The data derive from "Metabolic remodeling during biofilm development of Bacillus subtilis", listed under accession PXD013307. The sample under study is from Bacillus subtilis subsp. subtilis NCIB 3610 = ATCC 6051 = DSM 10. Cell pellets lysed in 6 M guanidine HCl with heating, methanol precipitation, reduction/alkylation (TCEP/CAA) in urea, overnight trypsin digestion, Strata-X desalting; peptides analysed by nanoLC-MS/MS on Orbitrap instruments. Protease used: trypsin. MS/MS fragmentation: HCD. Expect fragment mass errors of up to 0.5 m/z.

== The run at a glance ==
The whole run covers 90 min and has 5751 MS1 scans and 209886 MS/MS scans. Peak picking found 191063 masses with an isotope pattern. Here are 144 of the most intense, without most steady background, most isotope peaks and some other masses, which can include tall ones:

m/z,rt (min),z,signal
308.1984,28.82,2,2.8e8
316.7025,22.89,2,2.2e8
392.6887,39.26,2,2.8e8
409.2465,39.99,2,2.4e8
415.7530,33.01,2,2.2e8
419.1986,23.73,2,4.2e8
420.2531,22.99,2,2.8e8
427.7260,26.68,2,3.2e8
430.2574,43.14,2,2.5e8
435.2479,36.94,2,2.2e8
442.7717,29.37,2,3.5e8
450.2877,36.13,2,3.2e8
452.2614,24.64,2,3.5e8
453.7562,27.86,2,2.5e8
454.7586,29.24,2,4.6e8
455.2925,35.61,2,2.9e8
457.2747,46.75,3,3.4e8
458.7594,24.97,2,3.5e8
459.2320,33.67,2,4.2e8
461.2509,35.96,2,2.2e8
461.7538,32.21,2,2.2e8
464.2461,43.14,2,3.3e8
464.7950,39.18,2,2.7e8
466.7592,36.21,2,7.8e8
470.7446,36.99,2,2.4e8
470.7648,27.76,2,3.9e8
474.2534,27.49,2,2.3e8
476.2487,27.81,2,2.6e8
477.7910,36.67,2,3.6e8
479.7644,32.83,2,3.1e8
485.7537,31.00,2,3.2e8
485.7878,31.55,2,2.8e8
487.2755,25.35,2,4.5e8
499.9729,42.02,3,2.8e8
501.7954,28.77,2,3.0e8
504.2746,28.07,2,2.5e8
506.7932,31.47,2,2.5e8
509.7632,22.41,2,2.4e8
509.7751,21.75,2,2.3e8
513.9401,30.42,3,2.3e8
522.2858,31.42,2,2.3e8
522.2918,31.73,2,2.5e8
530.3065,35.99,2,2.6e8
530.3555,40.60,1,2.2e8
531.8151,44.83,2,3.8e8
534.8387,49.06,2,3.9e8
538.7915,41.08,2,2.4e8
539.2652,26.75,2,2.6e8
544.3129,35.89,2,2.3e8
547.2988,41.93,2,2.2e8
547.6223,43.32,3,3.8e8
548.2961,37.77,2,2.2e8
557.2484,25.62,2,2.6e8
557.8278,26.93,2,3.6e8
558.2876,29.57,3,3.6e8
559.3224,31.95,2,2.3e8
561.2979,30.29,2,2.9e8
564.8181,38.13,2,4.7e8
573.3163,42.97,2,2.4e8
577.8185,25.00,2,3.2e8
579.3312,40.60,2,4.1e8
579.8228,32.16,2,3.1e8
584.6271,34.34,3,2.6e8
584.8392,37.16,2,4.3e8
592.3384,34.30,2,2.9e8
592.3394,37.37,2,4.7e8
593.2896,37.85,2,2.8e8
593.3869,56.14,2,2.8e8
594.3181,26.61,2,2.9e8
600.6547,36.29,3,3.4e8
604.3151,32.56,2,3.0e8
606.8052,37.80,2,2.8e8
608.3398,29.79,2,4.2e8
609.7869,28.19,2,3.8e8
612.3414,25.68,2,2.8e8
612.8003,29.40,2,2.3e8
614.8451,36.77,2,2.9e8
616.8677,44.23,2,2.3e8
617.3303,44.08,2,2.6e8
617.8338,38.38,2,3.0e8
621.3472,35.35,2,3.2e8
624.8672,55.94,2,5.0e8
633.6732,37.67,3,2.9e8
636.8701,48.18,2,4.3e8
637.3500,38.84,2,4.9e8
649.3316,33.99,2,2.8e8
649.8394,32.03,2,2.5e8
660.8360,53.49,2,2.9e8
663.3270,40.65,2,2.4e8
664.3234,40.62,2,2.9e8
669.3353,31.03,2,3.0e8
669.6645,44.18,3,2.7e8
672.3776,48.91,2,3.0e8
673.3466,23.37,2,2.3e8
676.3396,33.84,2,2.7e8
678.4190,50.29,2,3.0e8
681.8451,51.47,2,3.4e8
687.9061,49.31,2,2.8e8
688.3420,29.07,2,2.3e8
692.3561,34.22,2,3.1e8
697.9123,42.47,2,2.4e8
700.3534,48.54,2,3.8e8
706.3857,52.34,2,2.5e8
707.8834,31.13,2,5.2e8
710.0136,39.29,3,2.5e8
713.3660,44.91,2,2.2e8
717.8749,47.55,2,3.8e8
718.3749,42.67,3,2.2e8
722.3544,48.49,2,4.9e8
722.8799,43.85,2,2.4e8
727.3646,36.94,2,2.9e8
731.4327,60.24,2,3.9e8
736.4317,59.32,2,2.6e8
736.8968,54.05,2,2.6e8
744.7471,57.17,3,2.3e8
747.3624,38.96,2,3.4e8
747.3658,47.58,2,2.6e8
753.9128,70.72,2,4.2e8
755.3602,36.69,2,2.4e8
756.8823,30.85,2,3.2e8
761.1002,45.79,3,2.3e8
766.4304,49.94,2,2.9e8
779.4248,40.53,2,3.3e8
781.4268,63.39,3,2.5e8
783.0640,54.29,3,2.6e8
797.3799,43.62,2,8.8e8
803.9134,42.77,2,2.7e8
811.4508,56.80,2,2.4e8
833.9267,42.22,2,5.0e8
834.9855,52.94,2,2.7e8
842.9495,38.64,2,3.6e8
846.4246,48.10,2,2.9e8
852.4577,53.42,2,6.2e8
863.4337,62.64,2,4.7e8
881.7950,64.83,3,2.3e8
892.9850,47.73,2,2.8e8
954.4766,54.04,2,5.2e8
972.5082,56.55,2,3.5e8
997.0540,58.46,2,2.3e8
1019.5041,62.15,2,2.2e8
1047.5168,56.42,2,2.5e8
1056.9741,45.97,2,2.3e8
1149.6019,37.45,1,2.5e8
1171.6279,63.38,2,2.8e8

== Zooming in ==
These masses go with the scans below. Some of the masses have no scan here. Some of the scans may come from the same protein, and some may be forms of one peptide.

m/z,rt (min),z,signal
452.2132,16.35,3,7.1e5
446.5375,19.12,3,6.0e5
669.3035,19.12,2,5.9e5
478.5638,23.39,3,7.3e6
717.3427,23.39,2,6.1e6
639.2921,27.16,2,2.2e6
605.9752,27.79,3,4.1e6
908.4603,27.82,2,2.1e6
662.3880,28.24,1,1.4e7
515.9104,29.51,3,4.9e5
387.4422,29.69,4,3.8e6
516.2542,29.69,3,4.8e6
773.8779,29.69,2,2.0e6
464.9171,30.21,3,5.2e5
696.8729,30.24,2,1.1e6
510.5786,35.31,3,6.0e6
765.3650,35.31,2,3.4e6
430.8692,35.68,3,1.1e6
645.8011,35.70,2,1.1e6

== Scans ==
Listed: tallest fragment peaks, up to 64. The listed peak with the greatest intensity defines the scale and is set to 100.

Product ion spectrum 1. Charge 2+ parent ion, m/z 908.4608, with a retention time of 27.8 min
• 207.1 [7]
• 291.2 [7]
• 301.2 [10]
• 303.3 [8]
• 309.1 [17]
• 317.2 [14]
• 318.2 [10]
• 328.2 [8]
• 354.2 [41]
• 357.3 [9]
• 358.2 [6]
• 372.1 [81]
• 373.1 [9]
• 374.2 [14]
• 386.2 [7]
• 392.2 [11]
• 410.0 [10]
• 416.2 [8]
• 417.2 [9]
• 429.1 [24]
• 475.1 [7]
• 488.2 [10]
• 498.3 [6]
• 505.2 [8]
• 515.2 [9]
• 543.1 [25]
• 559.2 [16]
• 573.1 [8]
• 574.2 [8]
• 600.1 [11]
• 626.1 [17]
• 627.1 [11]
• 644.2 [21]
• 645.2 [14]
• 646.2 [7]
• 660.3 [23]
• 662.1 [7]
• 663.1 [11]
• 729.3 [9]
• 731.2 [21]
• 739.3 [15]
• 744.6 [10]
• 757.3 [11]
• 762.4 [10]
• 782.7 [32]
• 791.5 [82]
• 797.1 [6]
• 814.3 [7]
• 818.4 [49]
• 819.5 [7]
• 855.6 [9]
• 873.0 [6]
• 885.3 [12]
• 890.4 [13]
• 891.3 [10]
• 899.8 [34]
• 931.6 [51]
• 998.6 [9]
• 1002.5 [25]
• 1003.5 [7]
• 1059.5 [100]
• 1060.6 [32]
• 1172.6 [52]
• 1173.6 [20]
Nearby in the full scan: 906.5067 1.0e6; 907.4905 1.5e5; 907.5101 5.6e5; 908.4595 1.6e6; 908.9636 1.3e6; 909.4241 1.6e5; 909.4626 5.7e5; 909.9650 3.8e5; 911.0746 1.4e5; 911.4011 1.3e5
Match: AYHGNTLGALSATGQAQR, 0.99
Assignments: y2 303.3; y3 374.2; y5 559.2; y6 660.3; y7 731.2; y8 818.4; y9 931.6; y10 1002.5; y11 1059.5; y12 1172.6; y16^2+ 791.5; y17^2+ 873.0; b3 372.1; b4 429.1; b5 543.1; b6 644.2; b7 757.3; b8 814.3; b9 885.3; b10 998.6; b3-H2O 354.2; b7-H2O 739.3; a2 207.1; a5 515.2; a7 729.3; precursor-H2O^2+ 899.8; b3 isotope 373.1; y8 isotope 819.5; y10 isotope 1003.5; y11 isotope 1060.6; y12 isotope 1173.6

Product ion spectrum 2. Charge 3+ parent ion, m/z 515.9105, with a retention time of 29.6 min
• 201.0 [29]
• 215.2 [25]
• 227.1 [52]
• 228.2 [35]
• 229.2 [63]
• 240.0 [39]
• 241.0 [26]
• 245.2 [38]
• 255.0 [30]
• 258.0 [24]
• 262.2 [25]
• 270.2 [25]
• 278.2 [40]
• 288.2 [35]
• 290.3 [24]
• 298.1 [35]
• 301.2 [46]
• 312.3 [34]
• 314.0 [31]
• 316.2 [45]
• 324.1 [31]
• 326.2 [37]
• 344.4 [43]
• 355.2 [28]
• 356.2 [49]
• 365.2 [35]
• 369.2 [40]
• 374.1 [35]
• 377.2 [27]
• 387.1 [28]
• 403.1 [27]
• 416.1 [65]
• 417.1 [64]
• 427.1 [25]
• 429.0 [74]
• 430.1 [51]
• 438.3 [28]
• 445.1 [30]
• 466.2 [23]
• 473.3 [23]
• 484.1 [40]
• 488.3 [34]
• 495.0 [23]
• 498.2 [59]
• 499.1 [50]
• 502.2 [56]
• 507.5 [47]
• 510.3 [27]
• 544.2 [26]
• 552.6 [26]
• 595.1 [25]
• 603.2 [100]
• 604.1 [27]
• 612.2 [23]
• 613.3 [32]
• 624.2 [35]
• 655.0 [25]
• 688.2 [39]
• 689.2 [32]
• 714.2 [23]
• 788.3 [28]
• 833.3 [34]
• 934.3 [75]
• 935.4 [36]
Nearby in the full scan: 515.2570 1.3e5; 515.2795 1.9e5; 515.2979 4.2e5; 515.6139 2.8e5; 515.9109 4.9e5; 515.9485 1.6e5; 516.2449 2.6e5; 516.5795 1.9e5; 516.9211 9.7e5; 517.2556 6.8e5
Match: [-17.0265]-QKDEQFVWHAM[+15.9949]K, 0.99
Assignments: y3 365.2; y4 502.2; y5 688.2; y7 934.3; b2 240.0; b4 484.1; b5 612.2; b5-NH3 595.1; y7 isotope 935.4

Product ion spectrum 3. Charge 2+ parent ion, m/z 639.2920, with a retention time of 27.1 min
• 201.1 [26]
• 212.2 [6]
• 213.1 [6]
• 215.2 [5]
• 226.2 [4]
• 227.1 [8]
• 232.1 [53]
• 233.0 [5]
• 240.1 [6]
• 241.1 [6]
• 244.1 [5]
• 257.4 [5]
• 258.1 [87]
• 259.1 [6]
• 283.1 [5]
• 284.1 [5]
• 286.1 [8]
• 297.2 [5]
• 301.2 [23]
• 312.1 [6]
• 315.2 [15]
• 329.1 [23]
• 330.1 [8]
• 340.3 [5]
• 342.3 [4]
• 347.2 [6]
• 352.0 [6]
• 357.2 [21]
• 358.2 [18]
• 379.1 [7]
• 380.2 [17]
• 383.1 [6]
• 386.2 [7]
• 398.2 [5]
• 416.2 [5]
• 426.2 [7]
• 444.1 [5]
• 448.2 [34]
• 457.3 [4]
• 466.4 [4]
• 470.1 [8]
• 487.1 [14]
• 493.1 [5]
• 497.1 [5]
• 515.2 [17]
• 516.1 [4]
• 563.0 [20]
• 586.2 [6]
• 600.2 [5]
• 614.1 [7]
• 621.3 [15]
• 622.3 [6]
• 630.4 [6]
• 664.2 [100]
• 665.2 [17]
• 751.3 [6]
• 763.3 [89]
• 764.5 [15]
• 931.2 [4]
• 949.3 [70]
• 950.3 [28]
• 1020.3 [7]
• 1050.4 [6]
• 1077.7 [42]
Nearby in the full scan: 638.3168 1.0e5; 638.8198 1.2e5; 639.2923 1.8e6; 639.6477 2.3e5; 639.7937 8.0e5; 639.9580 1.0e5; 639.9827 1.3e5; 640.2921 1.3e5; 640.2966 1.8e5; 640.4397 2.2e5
Match: AEGAWVTDTDGR, 0.99
Assignments: y2 232.1; y3 347.2; y4 448.2; y5 563.0; y6 664.2; y7 763.3; y8 949.3; y10 1077.7; b2 201.1; b3 258.1; b4 329.1; b5 515.2; b6 614.1; y2-NH3 215.2; b3-H2O 240.1; b5-H2O 497.1; a4 301.2; a5 487.1; a6 586.2; precursor-H2O^2+ 630.4; b5 isotope 516.1; y6 isotope 665.2; y7 isotope 764.5; y8 isotope 950.3

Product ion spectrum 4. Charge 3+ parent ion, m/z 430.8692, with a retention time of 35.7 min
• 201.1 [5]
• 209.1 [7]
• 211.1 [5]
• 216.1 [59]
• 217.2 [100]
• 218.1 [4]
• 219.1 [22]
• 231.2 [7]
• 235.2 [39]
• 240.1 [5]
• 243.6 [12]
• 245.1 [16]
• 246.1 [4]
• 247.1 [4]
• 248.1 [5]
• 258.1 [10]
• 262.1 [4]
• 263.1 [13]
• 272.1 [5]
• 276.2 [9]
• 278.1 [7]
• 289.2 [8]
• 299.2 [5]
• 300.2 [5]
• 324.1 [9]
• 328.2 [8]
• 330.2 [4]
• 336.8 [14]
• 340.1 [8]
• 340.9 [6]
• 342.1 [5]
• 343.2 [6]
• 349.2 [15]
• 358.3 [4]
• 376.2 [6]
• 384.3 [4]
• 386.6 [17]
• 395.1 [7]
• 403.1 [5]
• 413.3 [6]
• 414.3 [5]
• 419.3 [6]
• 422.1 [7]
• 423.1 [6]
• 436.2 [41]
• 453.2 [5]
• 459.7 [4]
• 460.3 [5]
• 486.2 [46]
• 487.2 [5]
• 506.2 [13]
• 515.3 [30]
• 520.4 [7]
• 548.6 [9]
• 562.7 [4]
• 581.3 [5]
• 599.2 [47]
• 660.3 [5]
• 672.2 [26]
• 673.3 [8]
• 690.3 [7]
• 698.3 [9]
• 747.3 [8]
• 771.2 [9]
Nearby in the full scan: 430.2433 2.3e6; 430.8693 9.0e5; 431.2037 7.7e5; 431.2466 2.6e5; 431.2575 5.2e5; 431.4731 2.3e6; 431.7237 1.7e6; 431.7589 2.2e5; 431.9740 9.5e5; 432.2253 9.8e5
Match: DEQFVWHAMK, 0.99
Assignments: y2 278.1; y3 349.2; y4 486.2; y4^2+ 243.6; y5 672.2; y5^2+ 336.8; y6 771.2; y6^3+ 258.1; b2 245.1; b6^2+ 403.1; a2 217.2; y6^2+ or y9-H2O^3+ 386.6; y4 isotope 487.2; y5 isotope 673.3

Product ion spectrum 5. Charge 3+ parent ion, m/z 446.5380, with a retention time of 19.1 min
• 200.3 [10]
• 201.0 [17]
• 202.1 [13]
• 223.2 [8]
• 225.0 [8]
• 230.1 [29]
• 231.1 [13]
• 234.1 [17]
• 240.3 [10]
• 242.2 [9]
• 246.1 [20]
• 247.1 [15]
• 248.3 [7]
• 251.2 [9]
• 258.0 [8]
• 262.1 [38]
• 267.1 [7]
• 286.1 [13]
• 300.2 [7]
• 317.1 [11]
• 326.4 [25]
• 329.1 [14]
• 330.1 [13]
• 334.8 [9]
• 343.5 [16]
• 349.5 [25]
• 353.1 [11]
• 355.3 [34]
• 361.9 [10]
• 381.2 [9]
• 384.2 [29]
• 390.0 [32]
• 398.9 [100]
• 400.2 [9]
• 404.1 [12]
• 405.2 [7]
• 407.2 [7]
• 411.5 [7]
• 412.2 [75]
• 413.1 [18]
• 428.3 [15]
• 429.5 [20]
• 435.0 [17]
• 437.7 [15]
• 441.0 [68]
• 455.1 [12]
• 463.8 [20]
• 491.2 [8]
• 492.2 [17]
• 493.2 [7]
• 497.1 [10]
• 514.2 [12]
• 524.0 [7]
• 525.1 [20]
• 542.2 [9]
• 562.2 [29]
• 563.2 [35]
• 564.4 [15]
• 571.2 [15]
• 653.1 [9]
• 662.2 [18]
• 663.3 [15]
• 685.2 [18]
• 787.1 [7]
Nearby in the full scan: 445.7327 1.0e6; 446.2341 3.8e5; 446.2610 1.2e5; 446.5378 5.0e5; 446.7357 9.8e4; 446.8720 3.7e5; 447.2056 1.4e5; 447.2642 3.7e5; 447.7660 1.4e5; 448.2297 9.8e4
Match: [-17.0265]-QYHLQNGDHSR, 0.99
Assignments: y2 262.1; y3 398.9; y4 514.2; y5 571.2; y5^2+ 286.1; y6 685.2; y7^2+ 407.2; y8^2+ 463.8; y9^3+ 355.3; b3 412.2; b4 525.1; b5 653.1; b6^2+ or a3 384.2; y4-NH3 or a4 497.1; b3 isotope 413.1

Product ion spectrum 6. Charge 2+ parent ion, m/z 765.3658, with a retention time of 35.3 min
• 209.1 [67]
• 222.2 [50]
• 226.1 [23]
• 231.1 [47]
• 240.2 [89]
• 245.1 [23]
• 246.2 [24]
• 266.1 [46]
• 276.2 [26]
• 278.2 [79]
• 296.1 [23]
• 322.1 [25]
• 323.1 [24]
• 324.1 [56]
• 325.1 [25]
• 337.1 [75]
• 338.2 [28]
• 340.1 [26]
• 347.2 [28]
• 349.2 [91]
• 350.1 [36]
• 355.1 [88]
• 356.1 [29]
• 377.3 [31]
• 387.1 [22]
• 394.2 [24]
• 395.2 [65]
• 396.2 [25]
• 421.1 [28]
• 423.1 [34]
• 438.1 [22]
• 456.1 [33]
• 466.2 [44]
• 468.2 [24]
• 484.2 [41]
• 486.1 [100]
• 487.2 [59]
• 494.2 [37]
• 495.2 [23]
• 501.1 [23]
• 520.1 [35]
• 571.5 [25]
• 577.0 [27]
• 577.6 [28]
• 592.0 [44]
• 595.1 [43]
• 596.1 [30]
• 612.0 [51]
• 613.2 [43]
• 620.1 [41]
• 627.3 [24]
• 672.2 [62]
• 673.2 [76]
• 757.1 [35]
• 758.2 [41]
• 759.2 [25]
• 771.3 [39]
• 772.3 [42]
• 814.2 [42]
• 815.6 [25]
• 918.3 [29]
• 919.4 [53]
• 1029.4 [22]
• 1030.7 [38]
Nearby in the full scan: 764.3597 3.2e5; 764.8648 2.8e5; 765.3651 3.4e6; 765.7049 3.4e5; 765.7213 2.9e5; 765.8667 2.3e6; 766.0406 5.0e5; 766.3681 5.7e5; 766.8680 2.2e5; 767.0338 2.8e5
Compared with scan 2, this peptide measures about 15.99 Da lighter. The peaks in common include that scan's b2 and b4. Moved by the same mass: that scan's y3 to 349.2, y4 to 486.1, y5 to 672.2, y7 to 918.3.
Match: [-17.0265]-QKDEQFVWHAMK, 0.99
Assignments: y2 278.2; y3 349.2; y4 486.1; y5 672.2; y6 771.3; y7 918.3; b2 240.2; b3 355.1; b4 484.2; y4-H2O 468.2; y8-NH3 1029.4; b2-H2O 222.2; b3-H2O 337.1; b4-H2O 466.2; b3 isotope 356.1

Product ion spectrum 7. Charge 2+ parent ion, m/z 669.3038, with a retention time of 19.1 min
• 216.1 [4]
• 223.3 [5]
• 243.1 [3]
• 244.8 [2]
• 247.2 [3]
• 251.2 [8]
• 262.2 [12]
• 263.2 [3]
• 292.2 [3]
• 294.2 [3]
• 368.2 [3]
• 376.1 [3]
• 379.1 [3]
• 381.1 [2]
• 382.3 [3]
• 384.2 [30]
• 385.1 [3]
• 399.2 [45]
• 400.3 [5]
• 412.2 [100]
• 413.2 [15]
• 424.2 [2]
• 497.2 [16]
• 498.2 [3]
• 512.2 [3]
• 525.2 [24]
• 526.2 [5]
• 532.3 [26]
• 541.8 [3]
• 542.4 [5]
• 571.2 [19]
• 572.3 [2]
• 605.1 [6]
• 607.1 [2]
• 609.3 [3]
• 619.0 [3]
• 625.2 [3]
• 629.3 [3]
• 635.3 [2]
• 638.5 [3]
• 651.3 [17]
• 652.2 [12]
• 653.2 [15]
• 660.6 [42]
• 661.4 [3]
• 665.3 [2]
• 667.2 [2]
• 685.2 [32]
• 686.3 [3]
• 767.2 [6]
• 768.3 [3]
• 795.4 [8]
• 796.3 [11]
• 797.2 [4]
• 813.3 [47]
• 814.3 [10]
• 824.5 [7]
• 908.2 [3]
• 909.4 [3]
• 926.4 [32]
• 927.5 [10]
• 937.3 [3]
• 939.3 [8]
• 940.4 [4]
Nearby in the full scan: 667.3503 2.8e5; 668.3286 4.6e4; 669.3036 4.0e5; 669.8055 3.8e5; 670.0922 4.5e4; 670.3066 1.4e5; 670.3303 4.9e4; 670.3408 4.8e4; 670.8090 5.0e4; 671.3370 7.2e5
The same neutral mass as scan 5, at another charge and at about the same time. Shared peaks include that scan's b3, b4, b5, y2, y3, y5 and y6.
Match: [-17.0265]-QYHLQNGDHSR, 0.99
Assignments: y2 262.2; y3 399.2; y5 571.2; y6 685.2; y7 813.3; y8 926.4; y9^2+ 532.3; b3 412.2; b4 525.2; b5 653.2; b6 767.2; b8 939.3; y3-H2O 381.1; y6-H2O 667.2; y7-H2O 795.4; y8-NH3 909.4; b5-H2O 635.3; a5 625.2; a3 or b6^2+ 384.2; a4 or y4-NH3 497.2; y7-NH3 or a7 796.3; precursor-H2O^2+ 660.6; y3 isotope 400.3; b3 isotope 413.2; b4 isotope 526.2; y5 isotope 572.3; y6 isotope 686.3; b6 isotope 768.3; y7 isotope 814.3; y8 isotope 927.5; b8 isotope 940.4

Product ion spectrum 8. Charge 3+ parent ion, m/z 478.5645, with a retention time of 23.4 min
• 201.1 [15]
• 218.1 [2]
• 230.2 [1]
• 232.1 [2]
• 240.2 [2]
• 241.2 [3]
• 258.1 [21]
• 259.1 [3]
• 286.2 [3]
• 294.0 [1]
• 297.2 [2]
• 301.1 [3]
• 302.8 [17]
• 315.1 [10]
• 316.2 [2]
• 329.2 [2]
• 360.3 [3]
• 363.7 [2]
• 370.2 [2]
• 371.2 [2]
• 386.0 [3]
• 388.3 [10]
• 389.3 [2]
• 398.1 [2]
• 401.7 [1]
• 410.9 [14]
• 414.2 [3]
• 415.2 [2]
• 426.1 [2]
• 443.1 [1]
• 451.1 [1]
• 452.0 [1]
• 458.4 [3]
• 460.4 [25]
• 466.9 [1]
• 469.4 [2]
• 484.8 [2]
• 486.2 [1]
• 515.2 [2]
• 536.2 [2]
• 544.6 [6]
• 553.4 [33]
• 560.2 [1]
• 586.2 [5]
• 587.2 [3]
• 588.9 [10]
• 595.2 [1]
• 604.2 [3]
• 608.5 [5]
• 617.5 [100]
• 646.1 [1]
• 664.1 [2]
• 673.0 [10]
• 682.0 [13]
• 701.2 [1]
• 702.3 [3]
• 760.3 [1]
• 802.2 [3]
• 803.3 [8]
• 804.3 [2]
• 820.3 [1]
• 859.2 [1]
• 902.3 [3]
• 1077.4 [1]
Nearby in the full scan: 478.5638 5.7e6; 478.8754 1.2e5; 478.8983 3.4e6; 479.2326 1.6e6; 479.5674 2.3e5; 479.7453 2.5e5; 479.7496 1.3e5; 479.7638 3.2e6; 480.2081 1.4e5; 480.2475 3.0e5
Compared with scan 3, the neutral mass is about 156.10 Da heavier. The peaks in common include scan 3's b2, b3 and b4. Moved by the same mass: scan 3's y2 to 388.3 (y3 here), y4 to 604.2 (y5 here).
Match: AEGAWVTDTDGRR, 0.99
Assignments: y3 388.3; y5 604.2; y5^2+ 302.8; y6^2+ 360.3; y7^2+ 410.9; y8^2+ 460.4; y9^2+ 553.4; y10^2+ 588.9; y11^2+ 617.5; y12^2+ 682.0; b2 201.1; b3 258.1; b4 329.2; y3-NH3 371.2; y6-NH3 702.3; y7-NH3 803.3; y12-H2O^2+ 673.0; y3 isotope 389.3; y7-NH3 isotope 804.3

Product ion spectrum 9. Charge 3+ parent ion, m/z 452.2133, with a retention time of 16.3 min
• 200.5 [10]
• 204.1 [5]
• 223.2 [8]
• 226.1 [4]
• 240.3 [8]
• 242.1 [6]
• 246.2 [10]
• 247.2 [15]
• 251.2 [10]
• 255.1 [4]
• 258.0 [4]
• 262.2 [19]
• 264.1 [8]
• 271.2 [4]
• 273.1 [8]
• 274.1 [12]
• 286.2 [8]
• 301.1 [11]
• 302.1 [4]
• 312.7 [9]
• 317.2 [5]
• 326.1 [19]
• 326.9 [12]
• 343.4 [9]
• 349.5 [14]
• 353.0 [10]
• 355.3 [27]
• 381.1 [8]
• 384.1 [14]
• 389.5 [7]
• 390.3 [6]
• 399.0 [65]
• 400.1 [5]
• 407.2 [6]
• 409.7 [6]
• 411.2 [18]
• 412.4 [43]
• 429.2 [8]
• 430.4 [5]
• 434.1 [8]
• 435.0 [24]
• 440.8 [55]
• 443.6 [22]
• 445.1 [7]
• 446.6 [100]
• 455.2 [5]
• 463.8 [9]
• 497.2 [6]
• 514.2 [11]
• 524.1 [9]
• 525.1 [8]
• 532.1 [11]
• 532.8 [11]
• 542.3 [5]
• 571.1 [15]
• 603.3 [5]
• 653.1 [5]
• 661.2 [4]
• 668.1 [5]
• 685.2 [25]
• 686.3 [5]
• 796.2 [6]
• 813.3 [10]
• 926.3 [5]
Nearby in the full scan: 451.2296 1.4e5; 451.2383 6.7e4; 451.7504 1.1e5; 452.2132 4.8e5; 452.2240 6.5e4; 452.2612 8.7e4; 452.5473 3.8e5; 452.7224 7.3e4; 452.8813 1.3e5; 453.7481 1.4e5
Against scan 7, the neutral mass is about 17.03 Da heavier. Recurring here: scan 7's y2, y3, y5, y6, y7, y8 and y9^2+. Moved by the same mass: that scan's b3 to 429.2, b4 to 542.3.
Match: QYHLQNGDHSR, 0.99
Assignments: y2 262.2; y3 399.0; y4 514.2; y5 571.1; y5^2+ 286.2; y6 685.2; y6^2+ 343.4; y7 813.3; y7^2+ 407.2; y8 926.3; y8^2+ 463.8; y9^2+ 532.1; y9^3+ 355.3; b3 429.2; b4 542.3; y3-H2O 381.1; y4-NH3 497.2; y7-NH3 796.2; b2-H2O 274.1; b3-H2O 411.2; b7-H2O^2+ 412.4; a2 264.1; y3 isotope 400.1; y6 isotope 686.3

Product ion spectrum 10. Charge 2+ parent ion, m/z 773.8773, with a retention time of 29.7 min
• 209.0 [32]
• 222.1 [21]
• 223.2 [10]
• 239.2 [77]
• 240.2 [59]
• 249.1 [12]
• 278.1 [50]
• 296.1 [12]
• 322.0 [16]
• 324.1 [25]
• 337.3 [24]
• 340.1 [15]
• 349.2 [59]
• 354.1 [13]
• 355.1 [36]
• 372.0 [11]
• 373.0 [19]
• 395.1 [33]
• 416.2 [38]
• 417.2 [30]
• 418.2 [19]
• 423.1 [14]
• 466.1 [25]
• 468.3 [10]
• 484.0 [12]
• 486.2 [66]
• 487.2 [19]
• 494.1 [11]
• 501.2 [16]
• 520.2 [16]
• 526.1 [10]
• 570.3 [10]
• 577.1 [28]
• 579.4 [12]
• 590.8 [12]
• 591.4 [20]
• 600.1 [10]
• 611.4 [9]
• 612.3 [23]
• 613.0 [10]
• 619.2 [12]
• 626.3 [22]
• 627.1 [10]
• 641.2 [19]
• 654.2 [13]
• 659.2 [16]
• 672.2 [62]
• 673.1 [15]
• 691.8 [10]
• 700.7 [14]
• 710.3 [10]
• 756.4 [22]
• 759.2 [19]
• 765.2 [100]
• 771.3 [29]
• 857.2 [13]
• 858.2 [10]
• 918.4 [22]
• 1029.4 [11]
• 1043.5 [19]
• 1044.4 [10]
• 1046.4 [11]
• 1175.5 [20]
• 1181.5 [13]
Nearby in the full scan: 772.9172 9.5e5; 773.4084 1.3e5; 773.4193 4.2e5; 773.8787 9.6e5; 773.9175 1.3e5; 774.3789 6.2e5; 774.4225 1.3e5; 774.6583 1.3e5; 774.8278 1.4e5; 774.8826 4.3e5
Compared with scan 6, this peptide measures about 17.02 Da heavier. Shared peaks include that scan's y2, y3, y4, y5, y6 and y7. Shifted by that mass: scan 6's b3 to 372.0, b4 to 501.2.
Match: QKDEQFVWHAMK, 0.99
Assignments: y2 278.1; y3 349.2; y4 486.2; y5 672.2; y6 771.3; y7 918.4; y8 1046.4; y9 1175.5; b3 372.0; b4 501.2; y5-H2O 654.2; y8-NH3 1029.4; b3-H2O 354.1; b3-NH3 355.1; b4-NH3 484.0; b6-NH3 759.2; b8-H2O 1043.5; b9-NH3 1181.5; precursor-H2O^2+ 765.2; y4 isotope 487.2; y5 isotope 673.1

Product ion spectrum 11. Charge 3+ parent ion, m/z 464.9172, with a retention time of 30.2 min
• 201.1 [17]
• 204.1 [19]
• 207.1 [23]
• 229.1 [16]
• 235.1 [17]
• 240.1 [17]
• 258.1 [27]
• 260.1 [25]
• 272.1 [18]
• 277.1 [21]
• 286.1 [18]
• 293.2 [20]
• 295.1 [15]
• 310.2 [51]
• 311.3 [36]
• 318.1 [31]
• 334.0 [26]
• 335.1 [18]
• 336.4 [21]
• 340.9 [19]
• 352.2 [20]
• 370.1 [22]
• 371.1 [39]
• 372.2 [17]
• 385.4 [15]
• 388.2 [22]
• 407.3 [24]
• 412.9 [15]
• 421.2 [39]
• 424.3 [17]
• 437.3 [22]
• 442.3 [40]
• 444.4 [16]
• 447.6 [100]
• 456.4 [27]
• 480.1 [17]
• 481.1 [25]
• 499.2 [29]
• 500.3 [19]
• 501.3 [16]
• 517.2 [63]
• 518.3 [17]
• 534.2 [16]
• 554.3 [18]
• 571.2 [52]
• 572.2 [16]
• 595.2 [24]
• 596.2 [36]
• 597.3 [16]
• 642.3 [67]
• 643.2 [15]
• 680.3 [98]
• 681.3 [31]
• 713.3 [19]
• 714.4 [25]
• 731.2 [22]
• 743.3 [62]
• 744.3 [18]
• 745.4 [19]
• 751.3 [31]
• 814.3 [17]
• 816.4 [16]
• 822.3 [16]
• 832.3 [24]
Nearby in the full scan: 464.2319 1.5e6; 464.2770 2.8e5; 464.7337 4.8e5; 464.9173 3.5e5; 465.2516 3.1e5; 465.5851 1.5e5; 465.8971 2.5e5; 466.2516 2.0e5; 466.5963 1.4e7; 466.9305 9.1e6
Match: KELAEAAYEQLK, 0.99
Assignments: y2 260.1; y3 388.2; y4 517.2; y5 680.3; y6 751.3; y7 822.3; b2 258.1; b3 371.1; b4 442.3; b5 571.2; b5^2+ 286.1; b6 642.3; b7 713.3; y3-H2O 370.1; y4-H2O 499.2; b2-H2O 240.1; y4 isotope 518.3; b5 isotope 572.2; b6 isotope 643.2; y5 isotope 681.3

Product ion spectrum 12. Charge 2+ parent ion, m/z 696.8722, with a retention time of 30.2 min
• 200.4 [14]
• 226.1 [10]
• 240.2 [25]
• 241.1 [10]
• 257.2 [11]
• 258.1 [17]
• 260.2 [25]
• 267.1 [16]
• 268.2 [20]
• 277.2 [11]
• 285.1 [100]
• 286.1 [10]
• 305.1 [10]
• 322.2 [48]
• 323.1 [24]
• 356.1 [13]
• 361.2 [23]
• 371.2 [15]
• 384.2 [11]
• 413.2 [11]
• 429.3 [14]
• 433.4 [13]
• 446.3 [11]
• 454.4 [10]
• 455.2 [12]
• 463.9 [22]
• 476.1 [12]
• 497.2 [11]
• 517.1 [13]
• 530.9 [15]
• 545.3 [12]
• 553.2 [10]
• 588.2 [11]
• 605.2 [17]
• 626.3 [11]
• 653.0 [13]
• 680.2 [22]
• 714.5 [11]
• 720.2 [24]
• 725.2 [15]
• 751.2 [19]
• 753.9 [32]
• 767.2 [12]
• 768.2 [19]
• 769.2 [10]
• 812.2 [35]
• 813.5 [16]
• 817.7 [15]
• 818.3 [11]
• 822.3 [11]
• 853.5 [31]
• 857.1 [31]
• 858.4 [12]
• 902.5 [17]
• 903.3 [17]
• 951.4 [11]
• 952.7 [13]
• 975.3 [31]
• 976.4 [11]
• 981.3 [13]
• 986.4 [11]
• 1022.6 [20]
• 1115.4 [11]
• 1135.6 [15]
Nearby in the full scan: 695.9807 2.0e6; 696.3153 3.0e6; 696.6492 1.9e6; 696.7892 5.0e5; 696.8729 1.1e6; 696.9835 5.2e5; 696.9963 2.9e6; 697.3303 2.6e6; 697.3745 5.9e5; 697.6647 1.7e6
Same neutral mass as scan 11, in a different charge state and at about the same time. The peaks in common include scan 11's b2, b3, y2, y5 and y7.
Match: KELAEAAYEQLK, 0.99
Assignments: y2 260.2; y5 680.2; y7 822.3; y8 951.4; y9 1022.6; y10 1135.6; b2 258.1; b3 371.2; b2-H2O 240.2; b5-H2O 553.2; b8-H2O 858.4; b10-H2O 1115.4

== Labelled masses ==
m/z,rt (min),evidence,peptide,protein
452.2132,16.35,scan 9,QYHLQNGDHSR,yhxA
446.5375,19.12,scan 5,[-17.0265]-QYHLQNGDHSR,yhxA
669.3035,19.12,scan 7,[-17.0265]-QYHLQNGDHSR,yhxA
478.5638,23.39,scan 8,AEGAWVTDTDGRR,yhxA
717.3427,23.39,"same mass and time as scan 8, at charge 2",AEGAWVTDTDGRR,yhxA
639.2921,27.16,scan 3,AEGAWVTDTDGR,yhxA
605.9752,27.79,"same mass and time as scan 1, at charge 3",AYHGNTLGALSATGQAQR,yhxA
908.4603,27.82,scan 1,AYHGNTLGALSATGQAQR,yhxA
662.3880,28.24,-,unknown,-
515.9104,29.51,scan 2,[-17.0265]-QKDEQFVWHAM[+15.9949]K,yhxA
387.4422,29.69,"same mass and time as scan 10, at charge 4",QKDEQFVWHAMK,yhxA
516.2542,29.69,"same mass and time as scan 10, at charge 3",QKDEQFVWHAMK,yhxA
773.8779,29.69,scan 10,QKDEQFVWHAMK,yhxA
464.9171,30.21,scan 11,KELAEAAYEQLK,yhxA
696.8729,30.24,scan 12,KELAEAAYEQLK,yhxA
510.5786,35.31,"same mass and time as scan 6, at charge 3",[-17.0265]-QKDEQFVWHAMK,yhxA
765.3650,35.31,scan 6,[-17.0265]-QKDEQFVWHAMK,yhxA
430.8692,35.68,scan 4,DEQFVWHAMK,yhxA
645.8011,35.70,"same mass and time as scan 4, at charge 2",DEQFVWHAMK,yhxA

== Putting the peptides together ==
- Scans 1, 2, 3, 4, 5, 6, 7, 8, 9, 10, 11 and 12: 7 peptides of Uncharacterized aminotransferase YhxA (yhxA, P33189). These scans cover residues 17-28, 41-53, 71-82, 132-142 and 151-168 of its 450 residues.